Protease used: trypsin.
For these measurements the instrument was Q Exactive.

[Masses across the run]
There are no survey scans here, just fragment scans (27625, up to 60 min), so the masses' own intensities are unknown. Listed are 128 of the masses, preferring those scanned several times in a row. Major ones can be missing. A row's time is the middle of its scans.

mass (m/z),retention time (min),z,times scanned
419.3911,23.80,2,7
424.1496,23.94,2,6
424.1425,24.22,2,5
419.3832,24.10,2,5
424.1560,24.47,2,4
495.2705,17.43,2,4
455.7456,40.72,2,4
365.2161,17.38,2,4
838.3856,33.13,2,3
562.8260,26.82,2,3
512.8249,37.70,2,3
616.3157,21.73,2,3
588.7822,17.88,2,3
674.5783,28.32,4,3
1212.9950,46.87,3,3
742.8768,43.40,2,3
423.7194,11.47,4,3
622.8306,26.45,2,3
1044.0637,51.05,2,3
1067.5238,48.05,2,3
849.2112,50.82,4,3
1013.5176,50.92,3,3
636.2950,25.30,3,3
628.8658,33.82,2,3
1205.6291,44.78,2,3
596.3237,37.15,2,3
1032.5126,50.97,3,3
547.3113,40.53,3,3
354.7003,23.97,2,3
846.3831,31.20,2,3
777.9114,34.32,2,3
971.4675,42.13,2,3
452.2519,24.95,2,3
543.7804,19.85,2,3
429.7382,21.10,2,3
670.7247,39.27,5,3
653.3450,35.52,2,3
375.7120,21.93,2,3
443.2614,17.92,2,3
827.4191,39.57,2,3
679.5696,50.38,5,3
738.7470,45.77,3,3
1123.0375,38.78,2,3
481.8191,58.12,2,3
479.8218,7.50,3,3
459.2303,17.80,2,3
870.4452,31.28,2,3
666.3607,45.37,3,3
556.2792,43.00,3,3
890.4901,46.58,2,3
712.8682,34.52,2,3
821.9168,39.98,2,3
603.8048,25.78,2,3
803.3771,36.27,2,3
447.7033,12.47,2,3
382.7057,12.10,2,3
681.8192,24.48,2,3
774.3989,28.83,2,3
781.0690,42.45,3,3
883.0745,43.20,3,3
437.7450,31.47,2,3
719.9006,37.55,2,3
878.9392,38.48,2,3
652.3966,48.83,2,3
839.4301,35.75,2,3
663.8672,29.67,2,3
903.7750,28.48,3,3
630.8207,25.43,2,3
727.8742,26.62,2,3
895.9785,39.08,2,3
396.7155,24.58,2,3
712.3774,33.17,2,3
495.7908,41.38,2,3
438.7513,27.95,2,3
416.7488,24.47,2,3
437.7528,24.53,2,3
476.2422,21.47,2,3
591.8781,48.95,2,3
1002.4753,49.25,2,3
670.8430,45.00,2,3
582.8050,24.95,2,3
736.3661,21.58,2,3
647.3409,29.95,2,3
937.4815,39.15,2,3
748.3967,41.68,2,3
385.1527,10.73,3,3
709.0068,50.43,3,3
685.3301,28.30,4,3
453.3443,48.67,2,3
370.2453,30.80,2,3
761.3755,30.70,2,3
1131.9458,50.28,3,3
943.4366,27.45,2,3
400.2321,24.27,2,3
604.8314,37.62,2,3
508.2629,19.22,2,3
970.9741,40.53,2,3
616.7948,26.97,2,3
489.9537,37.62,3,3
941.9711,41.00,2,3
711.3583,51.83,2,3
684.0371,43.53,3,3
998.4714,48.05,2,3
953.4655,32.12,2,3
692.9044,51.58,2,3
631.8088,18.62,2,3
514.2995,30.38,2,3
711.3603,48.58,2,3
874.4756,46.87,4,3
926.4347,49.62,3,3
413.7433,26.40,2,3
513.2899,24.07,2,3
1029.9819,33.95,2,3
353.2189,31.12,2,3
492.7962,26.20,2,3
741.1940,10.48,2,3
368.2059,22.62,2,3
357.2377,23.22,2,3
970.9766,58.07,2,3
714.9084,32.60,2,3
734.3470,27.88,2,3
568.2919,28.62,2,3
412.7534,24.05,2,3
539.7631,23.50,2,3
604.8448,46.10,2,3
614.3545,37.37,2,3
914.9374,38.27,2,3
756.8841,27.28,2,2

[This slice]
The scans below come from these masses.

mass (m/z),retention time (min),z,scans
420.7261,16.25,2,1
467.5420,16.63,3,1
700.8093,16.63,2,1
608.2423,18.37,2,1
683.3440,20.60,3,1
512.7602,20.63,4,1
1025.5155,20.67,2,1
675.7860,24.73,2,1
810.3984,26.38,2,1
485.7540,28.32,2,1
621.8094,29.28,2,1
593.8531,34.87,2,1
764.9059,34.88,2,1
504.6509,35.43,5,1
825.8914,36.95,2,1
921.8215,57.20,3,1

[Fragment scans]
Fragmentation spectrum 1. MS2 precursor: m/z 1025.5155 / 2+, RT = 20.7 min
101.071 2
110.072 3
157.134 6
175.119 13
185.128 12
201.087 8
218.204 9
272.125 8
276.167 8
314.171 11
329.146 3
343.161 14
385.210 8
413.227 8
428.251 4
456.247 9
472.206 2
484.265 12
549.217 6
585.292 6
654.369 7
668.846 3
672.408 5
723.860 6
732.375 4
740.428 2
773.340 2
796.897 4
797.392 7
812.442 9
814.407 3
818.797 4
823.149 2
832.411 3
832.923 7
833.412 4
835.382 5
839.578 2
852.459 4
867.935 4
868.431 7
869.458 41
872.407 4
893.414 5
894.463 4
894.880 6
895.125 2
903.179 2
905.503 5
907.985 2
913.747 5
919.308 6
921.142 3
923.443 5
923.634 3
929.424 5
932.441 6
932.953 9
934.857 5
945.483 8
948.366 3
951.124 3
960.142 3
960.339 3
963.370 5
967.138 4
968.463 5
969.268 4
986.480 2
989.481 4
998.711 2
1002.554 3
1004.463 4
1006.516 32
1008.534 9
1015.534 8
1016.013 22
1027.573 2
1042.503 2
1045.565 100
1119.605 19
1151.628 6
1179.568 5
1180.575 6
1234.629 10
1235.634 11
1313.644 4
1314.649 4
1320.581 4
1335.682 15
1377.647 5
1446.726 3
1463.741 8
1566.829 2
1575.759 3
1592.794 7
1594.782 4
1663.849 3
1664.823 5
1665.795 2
Suggested sequence: LAEAAEQTDLHGGTGIAHTR via the M+2 peak [0.99]
Peak labels:
101.071	immonium Q
110.072	immonium H
157.134	a2
175.119	y1
185.128	b2
201.087	int AE
272.125	int AEA
276.167	y2
314.171	b3
329.146	int AEQ
343.161	int AEAA
385.210	b4
413.227	y3
428.251	a5
456.247	b5
484.265	y4
585.292	b6
654.369	y6
723.860	y14-NH3(2+)
732.375	y14(2+)
796.897	y15(2+)
797.392	y15(2+) iso1
812.442	y8
814.407	b8
832.411	y16(2+)
867.935	y17(2+)
868.431	y17(2+) iso1
869.458	y9
923.443	y18-H2O(2+)
929.424	b9
932.441	y18(2+)
989.481	y10-NH3
1006.516	y10
1016.013	p-NH3(2+)
1042.503	b10
1119.605	y11
1179.568	b11
1180.575	b11 iso1
1234.629	y12
1235.634	y12 iso1
1335.682	y13
1377.647	b14-NH3
1446.726	y14-NH3
1463.741	y14
1575.759	y15-NH3
1592.794	y15

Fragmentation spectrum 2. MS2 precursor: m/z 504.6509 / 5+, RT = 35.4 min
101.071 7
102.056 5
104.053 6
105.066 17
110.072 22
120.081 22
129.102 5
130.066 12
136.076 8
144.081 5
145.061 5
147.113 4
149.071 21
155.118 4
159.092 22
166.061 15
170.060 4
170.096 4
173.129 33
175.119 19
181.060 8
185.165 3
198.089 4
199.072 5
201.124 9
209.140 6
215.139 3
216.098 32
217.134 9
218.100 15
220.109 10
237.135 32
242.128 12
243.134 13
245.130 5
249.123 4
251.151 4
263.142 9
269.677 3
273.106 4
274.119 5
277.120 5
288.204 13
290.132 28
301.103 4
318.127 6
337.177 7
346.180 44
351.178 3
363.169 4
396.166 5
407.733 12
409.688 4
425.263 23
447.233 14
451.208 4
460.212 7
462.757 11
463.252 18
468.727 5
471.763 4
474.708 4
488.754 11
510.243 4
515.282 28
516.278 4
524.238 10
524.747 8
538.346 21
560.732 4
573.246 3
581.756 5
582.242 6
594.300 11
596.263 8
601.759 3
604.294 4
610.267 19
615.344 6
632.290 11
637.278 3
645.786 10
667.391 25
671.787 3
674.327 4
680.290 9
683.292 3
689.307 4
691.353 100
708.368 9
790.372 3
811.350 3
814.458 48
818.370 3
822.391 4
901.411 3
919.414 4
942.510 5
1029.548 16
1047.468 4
Suggested sequence: VHNSGHWTQN[Deamidated]GASISQFELHLR [0.98]
Peak labels:
101.071	immonium Q
102.056	immonium E
110.072	immonium H
120.081	immonium F
145.061	int SG
159.092	immonium W
173.129	int SI-CO
175.119	y1
198.089	int SQ-H2O
201.124	int SI
209.140	a2
215.139	int EL-CO
216.098	int SQ
237.135	b2
243.134	int EL
249.123	int FE-CO
251.151	int LH
269.677	y4(2+)
277.120	int FE
288.204	y2
351.178	b3
363.169	int SQF
396.166	int HNSG
407.733	y6(2+)
409.688	b7(2+)
425.263	y3
451.208	b8-H2O(2+)
460.212	b8(2+)
462.757	y7-H2O(2+)
463.252	y7-NH3(2+)
471.763	y7(2+)
515.282	y8(2+)
524.238	b9(2+)
538.346	y4
573.246	b10-NH3(2+)
581.756	b10(2+)
601.759	b11-NH3(2+)
604.294	a6
610.267	b11(2+)
632.290	b6
637.278	b12-NH3(2+)
645.786	b12(2+)
667.391	y5
680.290	b13-H2O(2+)
689.307	b13(2+)
790.372	a7
814.458	y6
818.370	b7
901.411	b8-H2O
919.414	b8
942.510	y7
1029.548	y8
1047.468	b9

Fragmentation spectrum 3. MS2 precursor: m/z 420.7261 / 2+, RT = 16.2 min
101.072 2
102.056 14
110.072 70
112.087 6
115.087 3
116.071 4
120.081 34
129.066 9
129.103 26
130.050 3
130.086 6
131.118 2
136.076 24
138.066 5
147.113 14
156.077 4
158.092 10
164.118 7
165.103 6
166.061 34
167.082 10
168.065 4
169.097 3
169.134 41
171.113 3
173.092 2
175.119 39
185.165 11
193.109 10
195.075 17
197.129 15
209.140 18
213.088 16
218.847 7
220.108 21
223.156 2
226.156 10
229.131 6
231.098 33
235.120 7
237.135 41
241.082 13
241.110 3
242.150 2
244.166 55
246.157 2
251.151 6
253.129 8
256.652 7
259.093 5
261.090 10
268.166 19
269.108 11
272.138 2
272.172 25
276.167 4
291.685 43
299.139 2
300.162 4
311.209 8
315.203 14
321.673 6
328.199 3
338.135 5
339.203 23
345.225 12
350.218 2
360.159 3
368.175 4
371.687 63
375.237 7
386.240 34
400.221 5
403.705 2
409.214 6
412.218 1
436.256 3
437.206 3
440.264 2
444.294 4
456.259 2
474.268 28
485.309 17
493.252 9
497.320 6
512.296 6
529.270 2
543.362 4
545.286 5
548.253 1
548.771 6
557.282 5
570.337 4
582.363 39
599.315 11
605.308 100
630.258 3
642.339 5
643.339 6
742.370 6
Suggested sequence: EEPVAAPK [0.99]
Peak labels:
102.056	a1
129.103	y1-H2O
130.086	y1-NH3
147.113	y1
226.156	y2-H2O
231.098	a2
241.082	b2-H2O
242.150	int VAA
244.166	y2
259.093	b2
268.166	int PVA
291.685	y6(2+)
315.203	y3
338.135	b3-H2O
339.203	int PVAA
386.240	y4
412.218	p-NH3(2+)
436.256	int PVAAP
437.206	b4-H2O
485.309	y5
582.363	y6

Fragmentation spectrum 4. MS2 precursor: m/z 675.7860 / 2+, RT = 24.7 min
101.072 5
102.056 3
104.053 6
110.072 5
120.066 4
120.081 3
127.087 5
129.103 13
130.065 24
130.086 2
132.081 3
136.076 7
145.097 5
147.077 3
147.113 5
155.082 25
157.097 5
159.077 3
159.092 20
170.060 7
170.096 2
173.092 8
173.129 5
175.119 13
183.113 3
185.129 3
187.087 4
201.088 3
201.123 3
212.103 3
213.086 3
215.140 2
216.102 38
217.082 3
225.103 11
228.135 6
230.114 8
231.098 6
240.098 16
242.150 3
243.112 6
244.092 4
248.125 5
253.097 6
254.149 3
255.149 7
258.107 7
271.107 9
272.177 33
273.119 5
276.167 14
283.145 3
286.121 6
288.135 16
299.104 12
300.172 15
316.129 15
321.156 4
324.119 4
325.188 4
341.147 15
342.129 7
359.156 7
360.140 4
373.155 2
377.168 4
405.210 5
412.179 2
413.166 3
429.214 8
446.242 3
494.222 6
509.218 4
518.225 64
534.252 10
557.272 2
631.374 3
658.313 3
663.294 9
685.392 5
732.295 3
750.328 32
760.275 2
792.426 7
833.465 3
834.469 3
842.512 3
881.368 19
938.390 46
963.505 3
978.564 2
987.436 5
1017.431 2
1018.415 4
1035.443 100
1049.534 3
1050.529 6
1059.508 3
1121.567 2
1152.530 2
Suggested sequence: WEPGMSEEETR [0.99]
Peak labels:
102.056	immonium E
104.053	immonium M
127.087	int PG-CO
155.082	int PG
159.092	immonium W
175.119	y1
213.086	int ET-H2O
217.082	int SE
231.098	int ET
276.167	y2
286.121	int PGM
288.135	a2
316.129	b2
342.129	int EET-H2O
360.140	int EET
373.155	int PGMS
405.210	y3
509.218	y9-H2O(2+)
518.225	y9(2+)
534.252	y4
663.294	y5
750.328	y6
881.368	y7
938.390	y8
1017.431	y9-H2O
1018.415	y9-NH3
1035.443	y9

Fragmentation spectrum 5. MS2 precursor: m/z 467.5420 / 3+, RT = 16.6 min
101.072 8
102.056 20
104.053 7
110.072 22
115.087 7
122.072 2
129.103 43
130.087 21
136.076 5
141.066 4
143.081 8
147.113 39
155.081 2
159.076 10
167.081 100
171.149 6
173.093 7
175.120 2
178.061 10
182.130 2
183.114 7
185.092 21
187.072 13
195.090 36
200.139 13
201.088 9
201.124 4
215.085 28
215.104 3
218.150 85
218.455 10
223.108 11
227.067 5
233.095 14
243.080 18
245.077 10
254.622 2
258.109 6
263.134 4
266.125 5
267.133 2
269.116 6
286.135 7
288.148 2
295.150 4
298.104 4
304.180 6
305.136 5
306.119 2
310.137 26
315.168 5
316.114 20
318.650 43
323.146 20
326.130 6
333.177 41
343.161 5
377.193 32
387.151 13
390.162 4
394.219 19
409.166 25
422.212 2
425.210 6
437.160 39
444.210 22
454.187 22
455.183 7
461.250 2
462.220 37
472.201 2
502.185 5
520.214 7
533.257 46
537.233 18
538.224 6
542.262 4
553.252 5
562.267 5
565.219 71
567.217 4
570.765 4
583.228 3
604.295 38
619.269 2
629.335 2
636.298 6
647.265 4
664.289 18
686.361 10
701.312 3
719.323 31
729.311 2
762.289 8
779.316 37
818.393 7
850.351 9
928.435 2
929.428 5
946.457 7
Suggested sequence: EMGHQVDAAEDAK [0.99]
Peak labels:
101.072	immonium Q
102.056	a1
104.053	immonium M
110.072	immonium H
115.087	int AA-CO
129.103	y1-H2O
130.087	y1-NH3
143.081	int AA
147.113	y1
159.076	int DA-CO
173.093	int AE-CO
187.072	int DA
195.090	int GH
200.139	y2-H2O
201.088	int AE
201.124	y2-NH3
215.104	int VD
218.150	y2
227.067	int ED-H2O
233.095	a2
243.080	b2-H2O
245.077	int ED
258.109	int DAA
266.125	int HQ
267.133	y5(2+)
298.104	int AED-H2O
315.168	y3-H2O
316.114	int AED
323.146	int GHQ
326.130	int MGH
333.177	y3
343.161	int QVD
387.151	int DAAE
390.162	b7-H2O(2+)
422.212	int GHQV
437.160	b4-H2O
444.210	y4-H2O
454.187	int MGHQ
462.220	y4
533.257	y5
542.262	y10(2+)
565.219	b5-H2O
570.765	y11(2+)
583.228	b5
604.295	y6
664.289	b6-H2O
701.312	y7-H2O
719.323	y7
779.316	b7-H2O
818.393	y8
850.351	b8-H2O
928.435	y9-H2O
929.428	y9-NH3
946.457	y9

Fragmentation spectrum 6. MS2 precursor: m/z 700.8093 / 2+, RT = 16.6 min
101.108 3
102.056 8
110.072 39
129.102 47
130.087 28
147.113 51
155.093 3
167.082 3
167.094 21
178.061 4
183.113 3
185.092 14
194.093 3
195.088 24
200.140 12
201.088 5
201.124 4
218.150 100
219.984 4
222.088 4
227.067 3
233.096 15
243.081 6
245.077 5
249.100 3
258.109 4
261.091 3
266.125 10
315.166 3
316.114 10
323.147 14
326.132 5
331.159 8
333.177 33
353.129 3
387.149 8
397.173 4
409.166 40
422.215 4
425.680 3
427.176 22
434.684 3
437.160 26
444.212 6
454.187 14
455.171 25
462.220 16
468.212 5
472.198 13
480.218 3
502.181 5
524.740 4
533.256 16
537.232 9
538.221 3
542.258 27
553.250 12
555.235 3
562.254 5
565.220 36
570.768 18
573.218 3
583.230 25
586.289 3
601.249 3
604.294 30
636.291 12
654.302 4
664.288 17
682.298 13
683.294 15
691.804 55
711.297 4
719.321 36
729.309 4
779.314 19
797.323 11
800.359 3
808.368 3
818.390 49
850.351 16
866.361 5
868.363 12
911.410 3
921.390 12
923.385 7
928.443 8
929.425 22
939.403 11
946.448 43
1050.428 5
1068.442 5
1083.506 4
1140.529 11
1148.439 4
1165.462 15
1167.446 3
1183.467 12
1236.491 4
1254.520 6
Same neutral mass as scan 5, in a different charge state and at about the same time. Shared peaks include that scan's y4, y5, y6, y7, y8, y9, y10(2+) and y11(2+).
Suggested sequence: EMGHQVDAAEDAK [0.99]
Peak labels:
101.108	immonium K
102.056	a1
110.072	immonium H
129.102	y1-H2O
130.087	y1-NH3
147.113	y1
167.094	int GH-CO
195.088	int GH
200.140	y2-H2O
201.088	int AE
201.124	y2-NH3
218.150	y2
227.067	int ED-H2O
233.096	a2
243.081	b2-H2O
245.077	int ED
258.109	int DAA
261.091	b2
266.125	int HQ
315.166	y3-H2O
316.114	int AED
323.147	int GHQ
333.177	y3
387.149	int DAAE
422.215	int GHQV
425.680	b8-H2O(2+)
427.176	a4
434.684	b8(2+)
437.160	b4-H2O
444.212	y4-H2O
454.187	int MGHQ
455.171	b4
462.220	y4
480.218	int HQVD
533.256	y5
542.258	y10(2+)
555.235	a5
562.254	y11-NH3(2+)
565.220	b5-H2O
570.768	y11(2+)
583.230	b5
586.289	y6-H2O
604.294	y6
636.291	y12(2+)
654.302	a6
664.288	b6-H2O
682.298	b6
691.804	p-H2O(2+)
719.321	y7
779.314	b7-H2O
797.323	b7
818.390	y8
850.351	b8-H2O
868.363	b8
911.410	a9
921.390	b9-H2O
928.443	y9-H2O
929.425	y9-NH3
939.403	b9
946.448	y9
1050.428	b10-H2O
1068.442	b10
1083.506	y10
1140.529	y11
1165.462	b11-H2O
1183.467	b11
1236.491	b12-H2O

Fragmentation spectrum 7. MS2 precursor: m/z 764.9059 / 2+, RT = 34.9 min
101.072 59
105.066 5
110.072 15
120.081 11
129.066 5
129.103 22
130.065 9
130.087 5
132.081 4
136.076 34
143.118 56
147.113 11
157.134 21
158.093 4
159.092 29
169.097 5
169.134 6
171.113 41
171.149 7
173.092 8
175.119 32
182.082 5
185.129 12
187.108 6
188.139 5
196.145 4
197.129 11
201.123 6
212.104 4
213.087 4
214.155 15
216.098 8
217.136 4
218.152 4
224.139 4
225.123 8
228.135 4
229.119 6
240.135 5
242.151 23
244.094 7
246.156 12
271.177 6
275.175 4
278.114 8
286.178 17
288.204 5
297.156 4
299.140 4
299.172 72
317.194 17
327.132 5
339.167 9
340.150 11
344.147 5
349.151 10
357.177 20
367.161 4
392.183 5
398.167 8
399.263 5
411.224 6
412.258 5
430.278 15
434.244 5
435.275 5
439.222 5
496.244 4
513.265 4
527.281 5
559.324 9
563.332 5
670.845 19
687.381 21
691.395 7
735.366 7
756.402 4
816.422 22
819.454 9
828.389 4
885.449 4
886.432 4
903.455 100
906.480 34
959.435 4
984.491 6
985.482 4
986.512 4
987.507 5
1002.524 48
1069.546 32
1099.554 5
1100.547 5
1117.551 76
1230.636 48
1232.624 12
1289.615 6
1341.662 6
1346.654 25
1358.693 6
Suggested sequence: GIQLDVSEQELAAR [0.99]
Peak labels:
101.072	immonium Q
143.118	a2
157.134	int LA-CO
158.093	y1-NH3
169.097	int VS-H2O
171.113	b2
175.119	y1
185.129	int LA
187.108	int VS
201.123	int LD-CO
214.155	int IQ-CO
229.119	int LD
242.151	int IQ
246.156	y2
271.177	a3
299.172	b3
317.194	y3
357.177	int QLD
412.258	b4
430.278	y4
527.281	b5
559.324	y5
670.845	y12-H2O(2+)
687.381	y6
816.422	y7
885.449	y8-H2O
886.432	y8-NH3
903.455	y8
1002.524	y9
1117.551	y10
1230.636	y11
1341.662	y12-NH3
1358.693	y12

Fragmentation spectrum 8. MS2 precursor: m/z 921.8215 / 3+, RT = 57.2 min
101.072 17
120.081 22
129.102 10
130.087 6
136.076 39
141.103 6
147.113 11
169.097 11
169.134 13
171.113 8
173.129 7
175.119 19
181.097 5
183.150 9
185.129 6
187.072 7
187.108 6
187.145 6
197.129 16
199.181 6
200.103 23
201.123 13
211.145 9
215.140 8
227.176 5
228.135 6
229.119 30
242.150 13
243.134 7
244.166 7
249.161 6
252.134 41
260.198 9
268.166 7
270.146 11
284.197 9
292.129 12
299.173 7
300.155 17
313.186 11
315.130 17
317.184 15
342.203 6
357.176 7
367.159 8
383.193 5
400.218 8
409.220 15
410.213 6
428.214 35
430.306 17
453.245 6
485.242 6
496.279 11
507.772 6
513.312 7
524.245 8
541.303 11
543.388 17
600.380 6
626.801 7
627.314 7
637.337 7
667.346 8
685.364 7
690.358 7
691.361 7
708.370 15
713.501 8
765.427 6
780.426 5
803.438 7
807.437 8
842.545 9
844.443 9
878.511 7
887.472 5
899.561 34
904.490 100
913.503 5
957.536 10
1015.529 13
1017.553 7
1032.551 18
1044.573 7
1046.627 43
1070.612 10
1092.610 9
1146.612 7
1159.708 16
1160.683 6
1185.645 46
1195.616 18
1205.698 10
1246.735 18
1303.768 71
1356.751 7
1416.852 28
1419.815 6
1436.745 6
Suggested sequence: YPLLLDELLDPATLYQPVALDAYR via the M+1 peak [0.90]
Peak labels:
101.072	immonium Q
136.076	immonium Y
175.119	y1
252.134	int PAT-H2O
268.166	int PVA
270.146	int PAT
284.197	int VAL
300.155	int ALD
342.203	int LLD
409.220	y3
496.279	int PVALD
507.772	y9-H2O(2+)
524.245	y4
600.380	b5
637.337	y5
690.358	y6-H2O
691.361	y6-H2O iso1
708.370	y6
780.426	y14-H2O(2+)
807.437	y7
844.443	b7
887.472	y8-NH3
904.490	y8
957.536	b8
1015.529	y9-NH3
1032.551	y9
1070.612	b9
1185.645	b10
1195.616	y10

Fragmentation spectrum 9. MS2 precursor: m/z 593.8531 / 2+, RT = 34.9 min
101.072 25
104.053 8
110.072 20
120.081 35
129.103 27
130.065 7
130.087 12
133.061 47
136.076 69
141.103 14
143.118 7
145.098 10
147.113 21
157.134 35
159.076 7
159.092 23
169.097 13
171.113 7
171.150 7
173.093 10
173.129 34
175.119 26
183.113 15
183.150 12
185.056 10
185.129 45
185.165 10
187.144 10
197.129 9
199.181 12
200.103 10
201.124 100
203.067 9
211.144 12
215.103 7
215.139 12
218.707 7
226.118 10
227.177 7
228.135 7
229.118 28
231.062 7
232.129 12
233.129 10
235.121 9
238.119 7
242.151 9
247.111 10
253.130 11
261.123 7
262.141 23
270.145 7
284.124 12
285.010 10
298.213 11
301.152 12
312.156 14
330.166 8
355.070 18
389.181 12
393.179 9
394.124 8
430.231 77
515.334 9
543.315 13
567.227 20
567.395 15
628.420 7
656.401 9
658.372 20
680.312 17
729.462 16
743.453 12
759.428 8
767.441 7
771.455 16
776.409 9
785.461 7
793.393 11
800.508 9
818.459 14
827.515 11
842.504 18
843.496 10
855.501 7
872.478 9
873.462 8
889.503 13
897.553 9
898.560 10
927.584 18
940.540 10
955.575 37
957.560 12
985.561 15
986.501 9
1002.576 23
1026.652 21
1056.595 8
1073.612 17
Suggested sequence: IALLRPYQVN [0.99]
Peak labels:
101.072	immonium Q
133.061	y1
136.076	immonium Y
157.134	a2
185.129	b2
215.103	y2-NH3
232.129	y2
298.213	b3
389.181	int PYQ
567.395	b5
776.409	y6
827.515	b7
927.584	a8
955.575	b8
1002.576	y8
1056.595	y9-NH3
1073.612	y9

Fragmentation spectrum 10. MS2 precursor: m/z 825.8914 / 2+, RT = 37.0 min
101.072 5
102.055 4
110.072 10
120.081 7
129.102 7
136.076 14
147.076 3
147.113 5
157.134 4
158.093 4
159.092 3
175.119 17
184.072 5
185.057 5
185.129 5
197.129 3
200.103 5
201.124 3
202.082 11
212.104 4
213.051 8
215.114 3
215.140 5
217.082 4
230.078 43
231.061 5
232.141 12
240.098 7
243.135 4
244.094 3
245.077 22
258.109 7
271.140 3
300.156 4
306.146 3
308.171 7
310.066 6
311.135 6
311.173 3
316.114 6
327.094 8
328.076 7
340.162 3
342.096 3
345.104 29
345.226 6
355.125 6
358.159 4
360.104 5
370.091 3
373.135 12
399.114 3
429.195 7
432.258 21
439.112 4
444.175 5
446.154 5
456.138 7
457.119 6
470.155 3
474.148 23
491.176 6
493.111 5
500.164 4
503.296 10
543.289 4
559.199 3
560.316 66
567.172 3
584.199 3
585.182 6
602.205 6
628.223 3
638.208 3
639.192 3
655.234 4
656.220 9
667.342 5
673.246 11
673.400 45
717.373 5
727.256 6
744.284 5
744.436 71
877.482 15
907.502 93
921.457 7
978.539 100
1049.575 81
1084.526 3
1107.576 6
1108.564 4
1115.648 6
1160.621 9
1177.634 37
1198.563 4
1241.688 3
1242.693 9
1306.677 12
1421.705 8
Suggested sequence: NDDEQAAYALGASLGR [0.99]
Peak labels:
101.072	immonium Q
102.055	immonium E
136.076	immonium Y
157.134	int AL-CO
158.093	y1-NH3
175.119	y1
185.129	int AL
200.103	int QA
201.124	int SL
202.082	a2
213.051	b2-NH3
215.114	y2-NH3
217.082	int DE-CO
230.078	b2
231.061	int DD
232.141	y2
240.098	int EQ-H2O
245.077	int DE
258.109	int EQ
271.140	int QAA
306.146	int AAY
327.094	b3-H2O
328.076	b3-NH3
342.096	int DDE-H2O
345.104	b3
345.226	y3
355.125	int DEQ-H2O
360.104	int DDE
373.135	int DEQ
432.258	y4
444.175	int DEQA
446.154	a4
456.138	b4-H2O
457.119	b4-NH3
474.148	b4
503.296	y5
543.289	y6-NH3
560.316	y6
584.199	b5-H2O
585.182	b5-NH3
602.205	b5
655.234	b6-H2O
656.220	b6-NH3
673.246	b6
673.400	y7
727.256	b7-NH3
744.284	b7
744.436	y8
907.502	y9
978.539	y10
1049.575	y11
1177.634	y12
1306.677	y13
1421.705	y14

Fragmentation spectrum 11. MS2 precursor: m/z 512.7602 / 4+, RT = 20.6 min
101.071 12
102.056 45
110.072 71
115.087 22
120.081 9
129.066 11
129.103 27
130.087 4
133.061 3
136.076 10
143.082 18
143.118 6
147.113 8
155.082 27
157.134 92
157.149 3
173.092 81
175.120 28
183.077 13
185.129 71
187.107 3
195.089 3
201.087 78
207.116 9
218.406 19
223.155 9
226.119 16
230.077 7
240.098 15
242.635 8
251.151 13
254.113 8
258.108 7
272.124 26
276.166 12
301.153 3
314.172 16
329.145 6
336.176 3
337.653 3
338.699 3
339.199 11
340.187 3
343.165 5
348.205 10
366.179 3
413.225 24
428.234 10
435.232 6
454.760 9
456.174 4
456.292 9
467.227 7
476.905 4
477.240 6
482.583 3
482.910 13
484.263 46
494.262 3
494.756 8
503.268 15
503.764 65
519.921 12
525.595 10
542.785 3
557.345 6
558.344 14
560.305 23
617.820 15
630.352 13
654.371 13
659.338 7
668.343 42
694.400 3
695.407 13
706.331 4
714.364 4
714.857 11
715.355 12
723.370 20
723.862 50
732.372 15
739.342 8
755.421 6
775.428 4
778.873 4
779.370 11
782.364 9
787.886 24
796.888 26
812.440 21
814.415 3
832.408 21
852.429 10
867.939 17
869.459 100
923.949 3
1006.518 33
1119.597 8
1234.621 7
Suggested sequence: LAEAAEQTDLHGGTGIAHTR [0.99]
Peak labels:
101.071	immonium Q
102.056	immonium E
110.072	immonium H
115.087	int AA-CO
143.082	int AA
157.134	a2
173.092	int AE-CO
175.120	y1
183.077	int AE-H2O
185.129	b2
195.089	int HG
201.087	int AE
207.116	y3(2+)
223.155	int LH-CO
240.098	int EQ-H2O
242.635	y4(2+)
251.151	int LH
254.113	int AEA-H2O
258.108	int EQ
272.124	int AEA
276.166	y2
314.172	b3
329.145	int AEQ
336.176	y10(3+)
366.179	int DLH
413.225	y3
435.232	y9(2+)
467.227	int TDLH
484.263	y4
494.756	y10-H2O(2+)
503.764	y10(2+)
560.305	y11(2+)
617.820	y12(2+)
654.371	y6
659.338	y13-H2O(2+)
668.343	y13(2+)
723.370	y14-H2O(2+)
723.862	y14-NH3(2+)
732.372	y14(2+)
755.421	y7
787.886	y15-H2O(2+)
796.888	y15(2+)
812.440	y8
832.408	y16(2+)
852.429	y9-NH3
867.939	y17(2+)
869.459	y9
923.949	y18-NH3(2+)
1006.518	y10
1119.597	y11
1234.621	y12

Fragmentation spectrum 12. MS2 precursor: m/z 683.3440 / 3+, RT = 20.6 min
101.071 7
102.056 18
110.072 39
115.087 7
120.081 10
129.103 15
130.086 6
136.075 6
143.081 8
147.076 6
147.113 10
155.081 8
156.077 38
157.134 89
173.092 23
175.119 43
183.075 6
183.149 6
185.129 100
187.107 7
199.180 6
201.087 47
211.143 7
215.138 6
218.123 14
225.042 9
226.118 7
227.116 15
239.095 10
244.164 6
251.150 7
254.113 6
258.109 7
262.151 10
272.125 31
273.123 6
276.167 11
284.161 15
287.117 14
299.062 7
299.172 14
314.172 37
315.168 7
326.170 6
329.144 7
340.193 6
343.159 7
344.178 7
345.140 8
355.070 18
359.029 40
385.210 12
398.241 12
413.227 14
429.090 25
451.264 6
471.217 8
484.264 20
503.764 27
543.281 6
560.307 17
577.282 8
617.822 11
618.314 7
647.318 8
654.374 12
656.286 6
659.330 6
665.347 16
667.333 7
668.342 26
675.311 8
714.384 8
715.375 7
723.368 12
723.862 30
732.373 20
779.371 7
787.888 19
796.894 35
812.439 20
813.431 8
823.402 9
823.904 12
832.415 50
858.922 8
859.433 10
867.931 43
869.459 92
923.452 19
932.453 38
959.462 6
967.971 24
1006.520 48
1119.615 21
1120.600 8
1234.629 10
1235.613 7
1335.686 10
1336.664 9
The same neutral mass as scan 11, at another charge and at about the same time. Shared peaks include that scan's y11(2+), y12, y12(2+), y13(2+), y14(2+), y15(2+), y16(2+) and y17(2+).
Suggested sequence: LAEAAEQTDLHGGTGIAHTR [0.99]
Peak labels:
101.071	immonium Q
102.056	immonium E
110.072	immonium H
115.087	int AA-CO
143.081	int AA
157.134	a2
173.092	int AE-CO
175.119	y1
183.075	int AE-H2O
185.129	b2
201.087	int AE
251.150	int LH
254.113	int AEA-H2O
258.109	int EQ
272.125	int AEA
276.167	y2
314.172	b3
329.144	int AEQ
343.159	int AEAA
345.140	int QTD
385.210	b4
413.227	y3
484.264	y4
503.764	y10(2+)
560.307	y11(2+)
617.822	y12(2+)
654.374	y6
668.342	y13(2+)
723.368	y14-H2O(2+)
723.862	y14-NH3(2+)
732.373	y14(2+)
787.888	y15-H2O(2+)
796.894	y15(2+)
812.439	y8
823.402	y16-H2O(2+)
823.904	y16-NH3(2+)
832.415	y16(2+)
858.922	y17-H2O(2+)
867.931	y17(2+)
869.459	y9
923.452	y18-H2O(2+)
932.453	y18(2+)
959.462	y19-NH3(2+)
967.971	y19(2+)
1006.520	y10
1119.615	y11
1234.629	y12
1335.686	y13

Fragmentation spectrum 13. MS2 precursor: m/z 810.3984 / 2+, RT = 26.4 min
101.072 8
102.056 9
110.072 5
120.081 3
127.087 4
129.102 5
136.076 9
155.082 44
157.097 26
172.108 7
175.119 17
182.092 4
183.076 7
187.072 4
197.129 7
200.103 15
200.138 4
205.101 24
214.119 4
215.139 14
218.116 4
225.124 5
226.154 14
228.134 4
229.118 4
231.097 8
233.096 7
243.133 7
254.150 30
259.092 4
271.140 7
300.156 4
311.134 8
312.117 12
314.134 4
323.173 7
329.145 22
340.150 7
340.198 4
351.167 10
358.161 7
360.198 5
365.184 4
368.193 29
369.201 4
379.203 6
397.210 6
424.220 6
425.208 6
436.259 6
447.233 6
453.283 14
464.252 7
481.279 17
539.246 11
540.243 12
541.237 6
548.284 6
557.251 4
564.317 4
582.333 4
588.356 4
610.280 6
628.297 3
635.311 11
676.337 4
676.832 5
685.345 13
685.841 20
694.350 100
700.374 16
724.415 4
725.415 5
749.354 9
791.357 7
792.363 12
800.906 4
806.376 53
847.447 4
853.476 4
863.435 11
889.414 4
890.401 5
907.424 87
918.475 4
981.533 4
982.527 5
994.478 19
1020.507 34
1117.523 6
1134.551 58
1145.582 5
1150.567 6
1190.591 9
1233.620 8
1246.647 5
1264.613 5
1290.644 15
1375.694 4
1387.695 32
Suggested sequence: TMPGVNLTGNSTSGQR [0.99]
Peak labels:
101.072	immonium Q
127.087	int PG-CO
129.102	int GV-CO
155.082	int PG
157.097	int GV
175.119	y1
197.129	int LT-H2O
200.138	int NL-CO
205.101	a2
214.119	int VN
215.139	int LT
228.134	int NL
233.096	b2
254.150	int PGV
271.140	int GVN
360.198	y3
368.193	int PGVN
447.233	y4
481.279	int PGVNL
548.284	y5
635.311	y6
685.345	y14-H2O(2+)
685.841	y14-NH3(2+)
694.350	y14(2+)
749.354	y7
806.376	y8
889.414	y9-H2O
890.401	y9-NH3
907.424	y9
1020.507	y10
1117.523	y11-NH3
1134.551	y11
1233.620	y12
1290.644	y13
1387.695	y14

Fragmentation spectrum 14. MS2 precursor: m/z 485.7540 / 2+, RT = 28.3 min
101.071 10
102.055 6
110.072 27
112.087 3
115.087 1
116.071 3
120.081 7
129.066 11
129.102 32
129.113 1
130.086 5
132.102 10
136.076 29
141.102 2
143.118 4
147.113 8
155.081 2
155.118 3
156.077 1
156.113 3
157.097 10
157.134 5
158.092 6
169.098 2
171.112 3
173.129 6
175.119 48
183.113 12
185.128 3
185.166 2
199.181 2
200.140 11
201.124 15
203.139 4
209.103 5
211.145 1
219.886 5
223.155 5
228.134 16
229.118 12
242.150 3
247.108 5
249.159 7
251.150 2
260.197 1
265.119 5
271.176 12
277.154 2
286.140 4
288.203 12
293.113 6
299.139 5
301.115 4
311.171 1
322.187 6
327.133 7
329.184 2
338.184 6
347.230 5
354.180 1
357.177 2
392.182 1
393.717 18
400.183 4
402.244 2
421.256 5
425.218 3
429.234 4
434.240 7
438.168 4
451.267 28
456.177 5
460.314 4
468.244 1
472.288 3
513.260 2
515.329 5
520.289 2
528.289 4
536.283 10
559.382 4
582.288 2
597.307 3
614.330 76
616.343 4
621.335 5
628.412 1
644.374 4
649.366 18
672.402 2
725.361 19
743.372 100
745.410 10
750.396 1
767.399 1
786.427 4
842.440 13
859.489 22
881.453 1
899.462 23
Suggested sequence: AGVEYYIR [0.99]
Peak labels:
101.071	a2
102.055	immonium E
112.087	immonium R-NH3
129.066	b2
129.102	int GV-CO
129.113	immonium R
136.076	immonium Y
157.097	int GV
158.092	y1-NH3
175.119	y1
200.140	a3
201.124	int VE-CO
228.134	b3
229.118	int VE
249.159	int YI-CO
265.119	int EY-CO
271.176	y2-NH3
277.154	int YI
286.140	int GVE
288.203	y2
293.113	int EY
299.139	int YY-CO
327.133	int YY
329.184	a4
357.177	b4
392.182	int VEY
434.240	y3-NH3
438.168	int EYY-H2O
451.267	y3
456.177	int EYY
597.307	y4-NH3
614.330	y4
725.361	y5-H2O
743.372	y5
842.440	y6
881.453	y7-H2O
899.462	y7

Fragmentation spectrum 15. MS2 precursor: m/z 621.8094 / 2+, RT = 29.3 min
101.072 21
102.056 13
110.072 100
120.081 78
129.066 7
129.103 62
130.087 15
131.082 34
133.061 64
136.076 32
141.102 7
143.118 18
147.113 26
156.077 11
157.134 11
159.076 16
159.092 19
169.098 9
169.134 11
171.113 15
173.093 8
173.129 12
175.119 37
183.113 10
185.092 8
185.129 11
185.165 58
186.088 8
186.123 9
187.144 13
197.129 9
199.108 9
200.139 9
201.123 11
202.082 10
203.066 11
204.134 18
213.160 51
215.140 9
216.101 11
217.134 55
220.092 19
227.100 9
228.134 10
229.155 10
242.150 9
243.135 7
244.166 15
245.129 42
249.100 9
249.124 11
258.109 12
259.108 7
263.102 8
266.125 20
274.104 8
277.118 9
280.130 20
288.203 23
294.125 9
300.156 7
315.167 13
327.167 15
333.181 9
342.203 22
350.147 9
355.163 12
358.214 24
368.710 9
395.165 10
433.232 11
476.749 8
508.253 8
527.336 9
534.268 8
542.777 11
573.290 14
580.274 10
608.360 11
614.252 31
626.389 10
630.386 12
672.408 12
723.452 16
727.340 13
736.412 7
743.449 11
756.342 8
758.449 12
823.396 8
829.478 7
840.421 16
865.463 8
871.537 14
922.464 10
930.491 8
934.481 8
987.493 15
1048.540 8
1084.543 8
Suggested sequence: SAPFLIHQESN [0.99]
Peak labels:
101.072	immonium Q
102.056	immonium E
110.072	immonium H
120.081	immonium F
131.082	a2
133.061	y1
159.076	b2
202.082	y2-H2O
203.066	y2-NH3
220.092	y2
228.134	a3
355.163	y6-H2O(2+)
358.214	int PFL
395.165	int HQE
508.253	int IHQE
534.268	y9-NH3(2+)
542.777	y9(2+)
608.360	int PFLIH
614.252	y5
727.340	y6
736.412	int PFLIHQ
823.396	y7-NH3
840.421	y7
987.493	y8
1084.543	y9

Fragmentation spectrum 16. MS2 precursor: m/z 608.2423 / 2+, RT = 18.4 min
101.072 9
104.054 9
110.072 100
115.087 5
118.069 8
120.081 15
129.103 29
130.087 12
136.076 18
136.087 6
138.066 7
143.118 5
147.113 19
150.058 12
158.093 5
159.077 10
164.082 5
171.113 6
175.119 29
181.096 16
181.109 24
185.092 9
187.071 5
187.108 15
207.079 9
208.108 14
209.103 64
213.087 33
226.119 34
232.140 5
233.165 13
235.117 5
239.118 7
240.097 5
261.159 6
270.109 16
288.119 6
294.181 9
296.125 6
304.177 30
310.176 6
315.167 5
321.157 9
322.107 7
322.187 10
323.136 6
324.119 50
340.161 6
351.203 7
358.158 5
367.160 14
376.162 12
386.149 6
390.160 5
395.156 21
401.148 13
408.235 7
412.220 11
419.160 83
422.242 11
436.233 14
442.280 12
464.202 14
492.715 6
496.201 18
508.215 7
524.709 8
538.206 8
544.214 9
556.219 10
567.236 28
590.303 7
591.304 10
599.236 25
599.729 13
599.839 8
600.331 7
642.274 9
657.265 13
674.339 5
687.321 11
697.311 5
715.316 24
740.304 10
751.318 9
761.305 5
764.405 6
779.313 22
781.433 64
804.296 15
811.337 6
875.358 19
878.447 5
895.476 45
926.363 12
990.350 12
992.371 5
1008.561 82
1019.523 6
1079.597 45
Suggested sequence: QPDAM[Oxidation]THPDGM [0.99]
Peak labels:
101.072	a1
104.054	immonium M
110.072	immonium H
150.058	y1
207.079	y2
208.108	b2-H2O
226.119	b2
270.109	int PDG
322.107	y3
323.136	b3-H2O
324.119	b3-NH3
386.149	int M[Oxidation]TH
390.160	b7-H2O(2+)
395.156	b4-NH3
401.148	y4-H2O
419.160	y4
496.201	b9-H2O(2+)
524.709	b10-H2O(2+)
538.206	y5-H2O
544.214	y10(2+)
556.219	y5
599.236	p-H2O(2+)
599.729	p-NH3(2+)
657.265	y6
740.304	y7-CH4SO
779.313	b7-H2O
804.296	y7
811.337	y8-CH4SO
926.363	y9-CH4SO
992.371	b9-NH3

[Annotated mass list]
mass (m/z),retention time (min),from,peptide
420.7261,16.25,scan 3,EEPVAAPK
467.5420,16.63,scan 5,EMGHQVDAAEDAK
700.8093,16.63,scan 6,EMGHQVDAAEDAK
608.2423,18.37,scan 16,QPDAM[Oxidation]THPDGM
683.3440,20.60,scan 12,LAEAAEQTDLHGGTGIAHTR
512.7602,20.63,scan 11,LAEAAEQTDLHGGTGIAHTR
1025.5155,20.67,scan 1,LAEAAEQTDLHGGTGIAHTR via the M+2 peak
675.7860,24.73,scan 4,WEPGMSEEETR
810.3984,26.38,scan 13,TMPGVNLTGNSTSGQR
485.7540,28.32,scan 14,AGVEYYIR
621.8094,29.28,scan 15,SAPFLIHQESN
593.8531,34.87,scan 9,IALLRPYQVN
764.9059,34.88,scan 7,GIQLDVSEQELAAR
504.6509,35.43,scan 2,VHNSGHWTQN[Deamidated]GASISQFELHLR
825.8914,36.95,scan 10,NDDEQAAYALGASLGR
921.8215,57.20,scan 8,YPLLLDELLDPATLYQPVALDAYR via the M+1 peak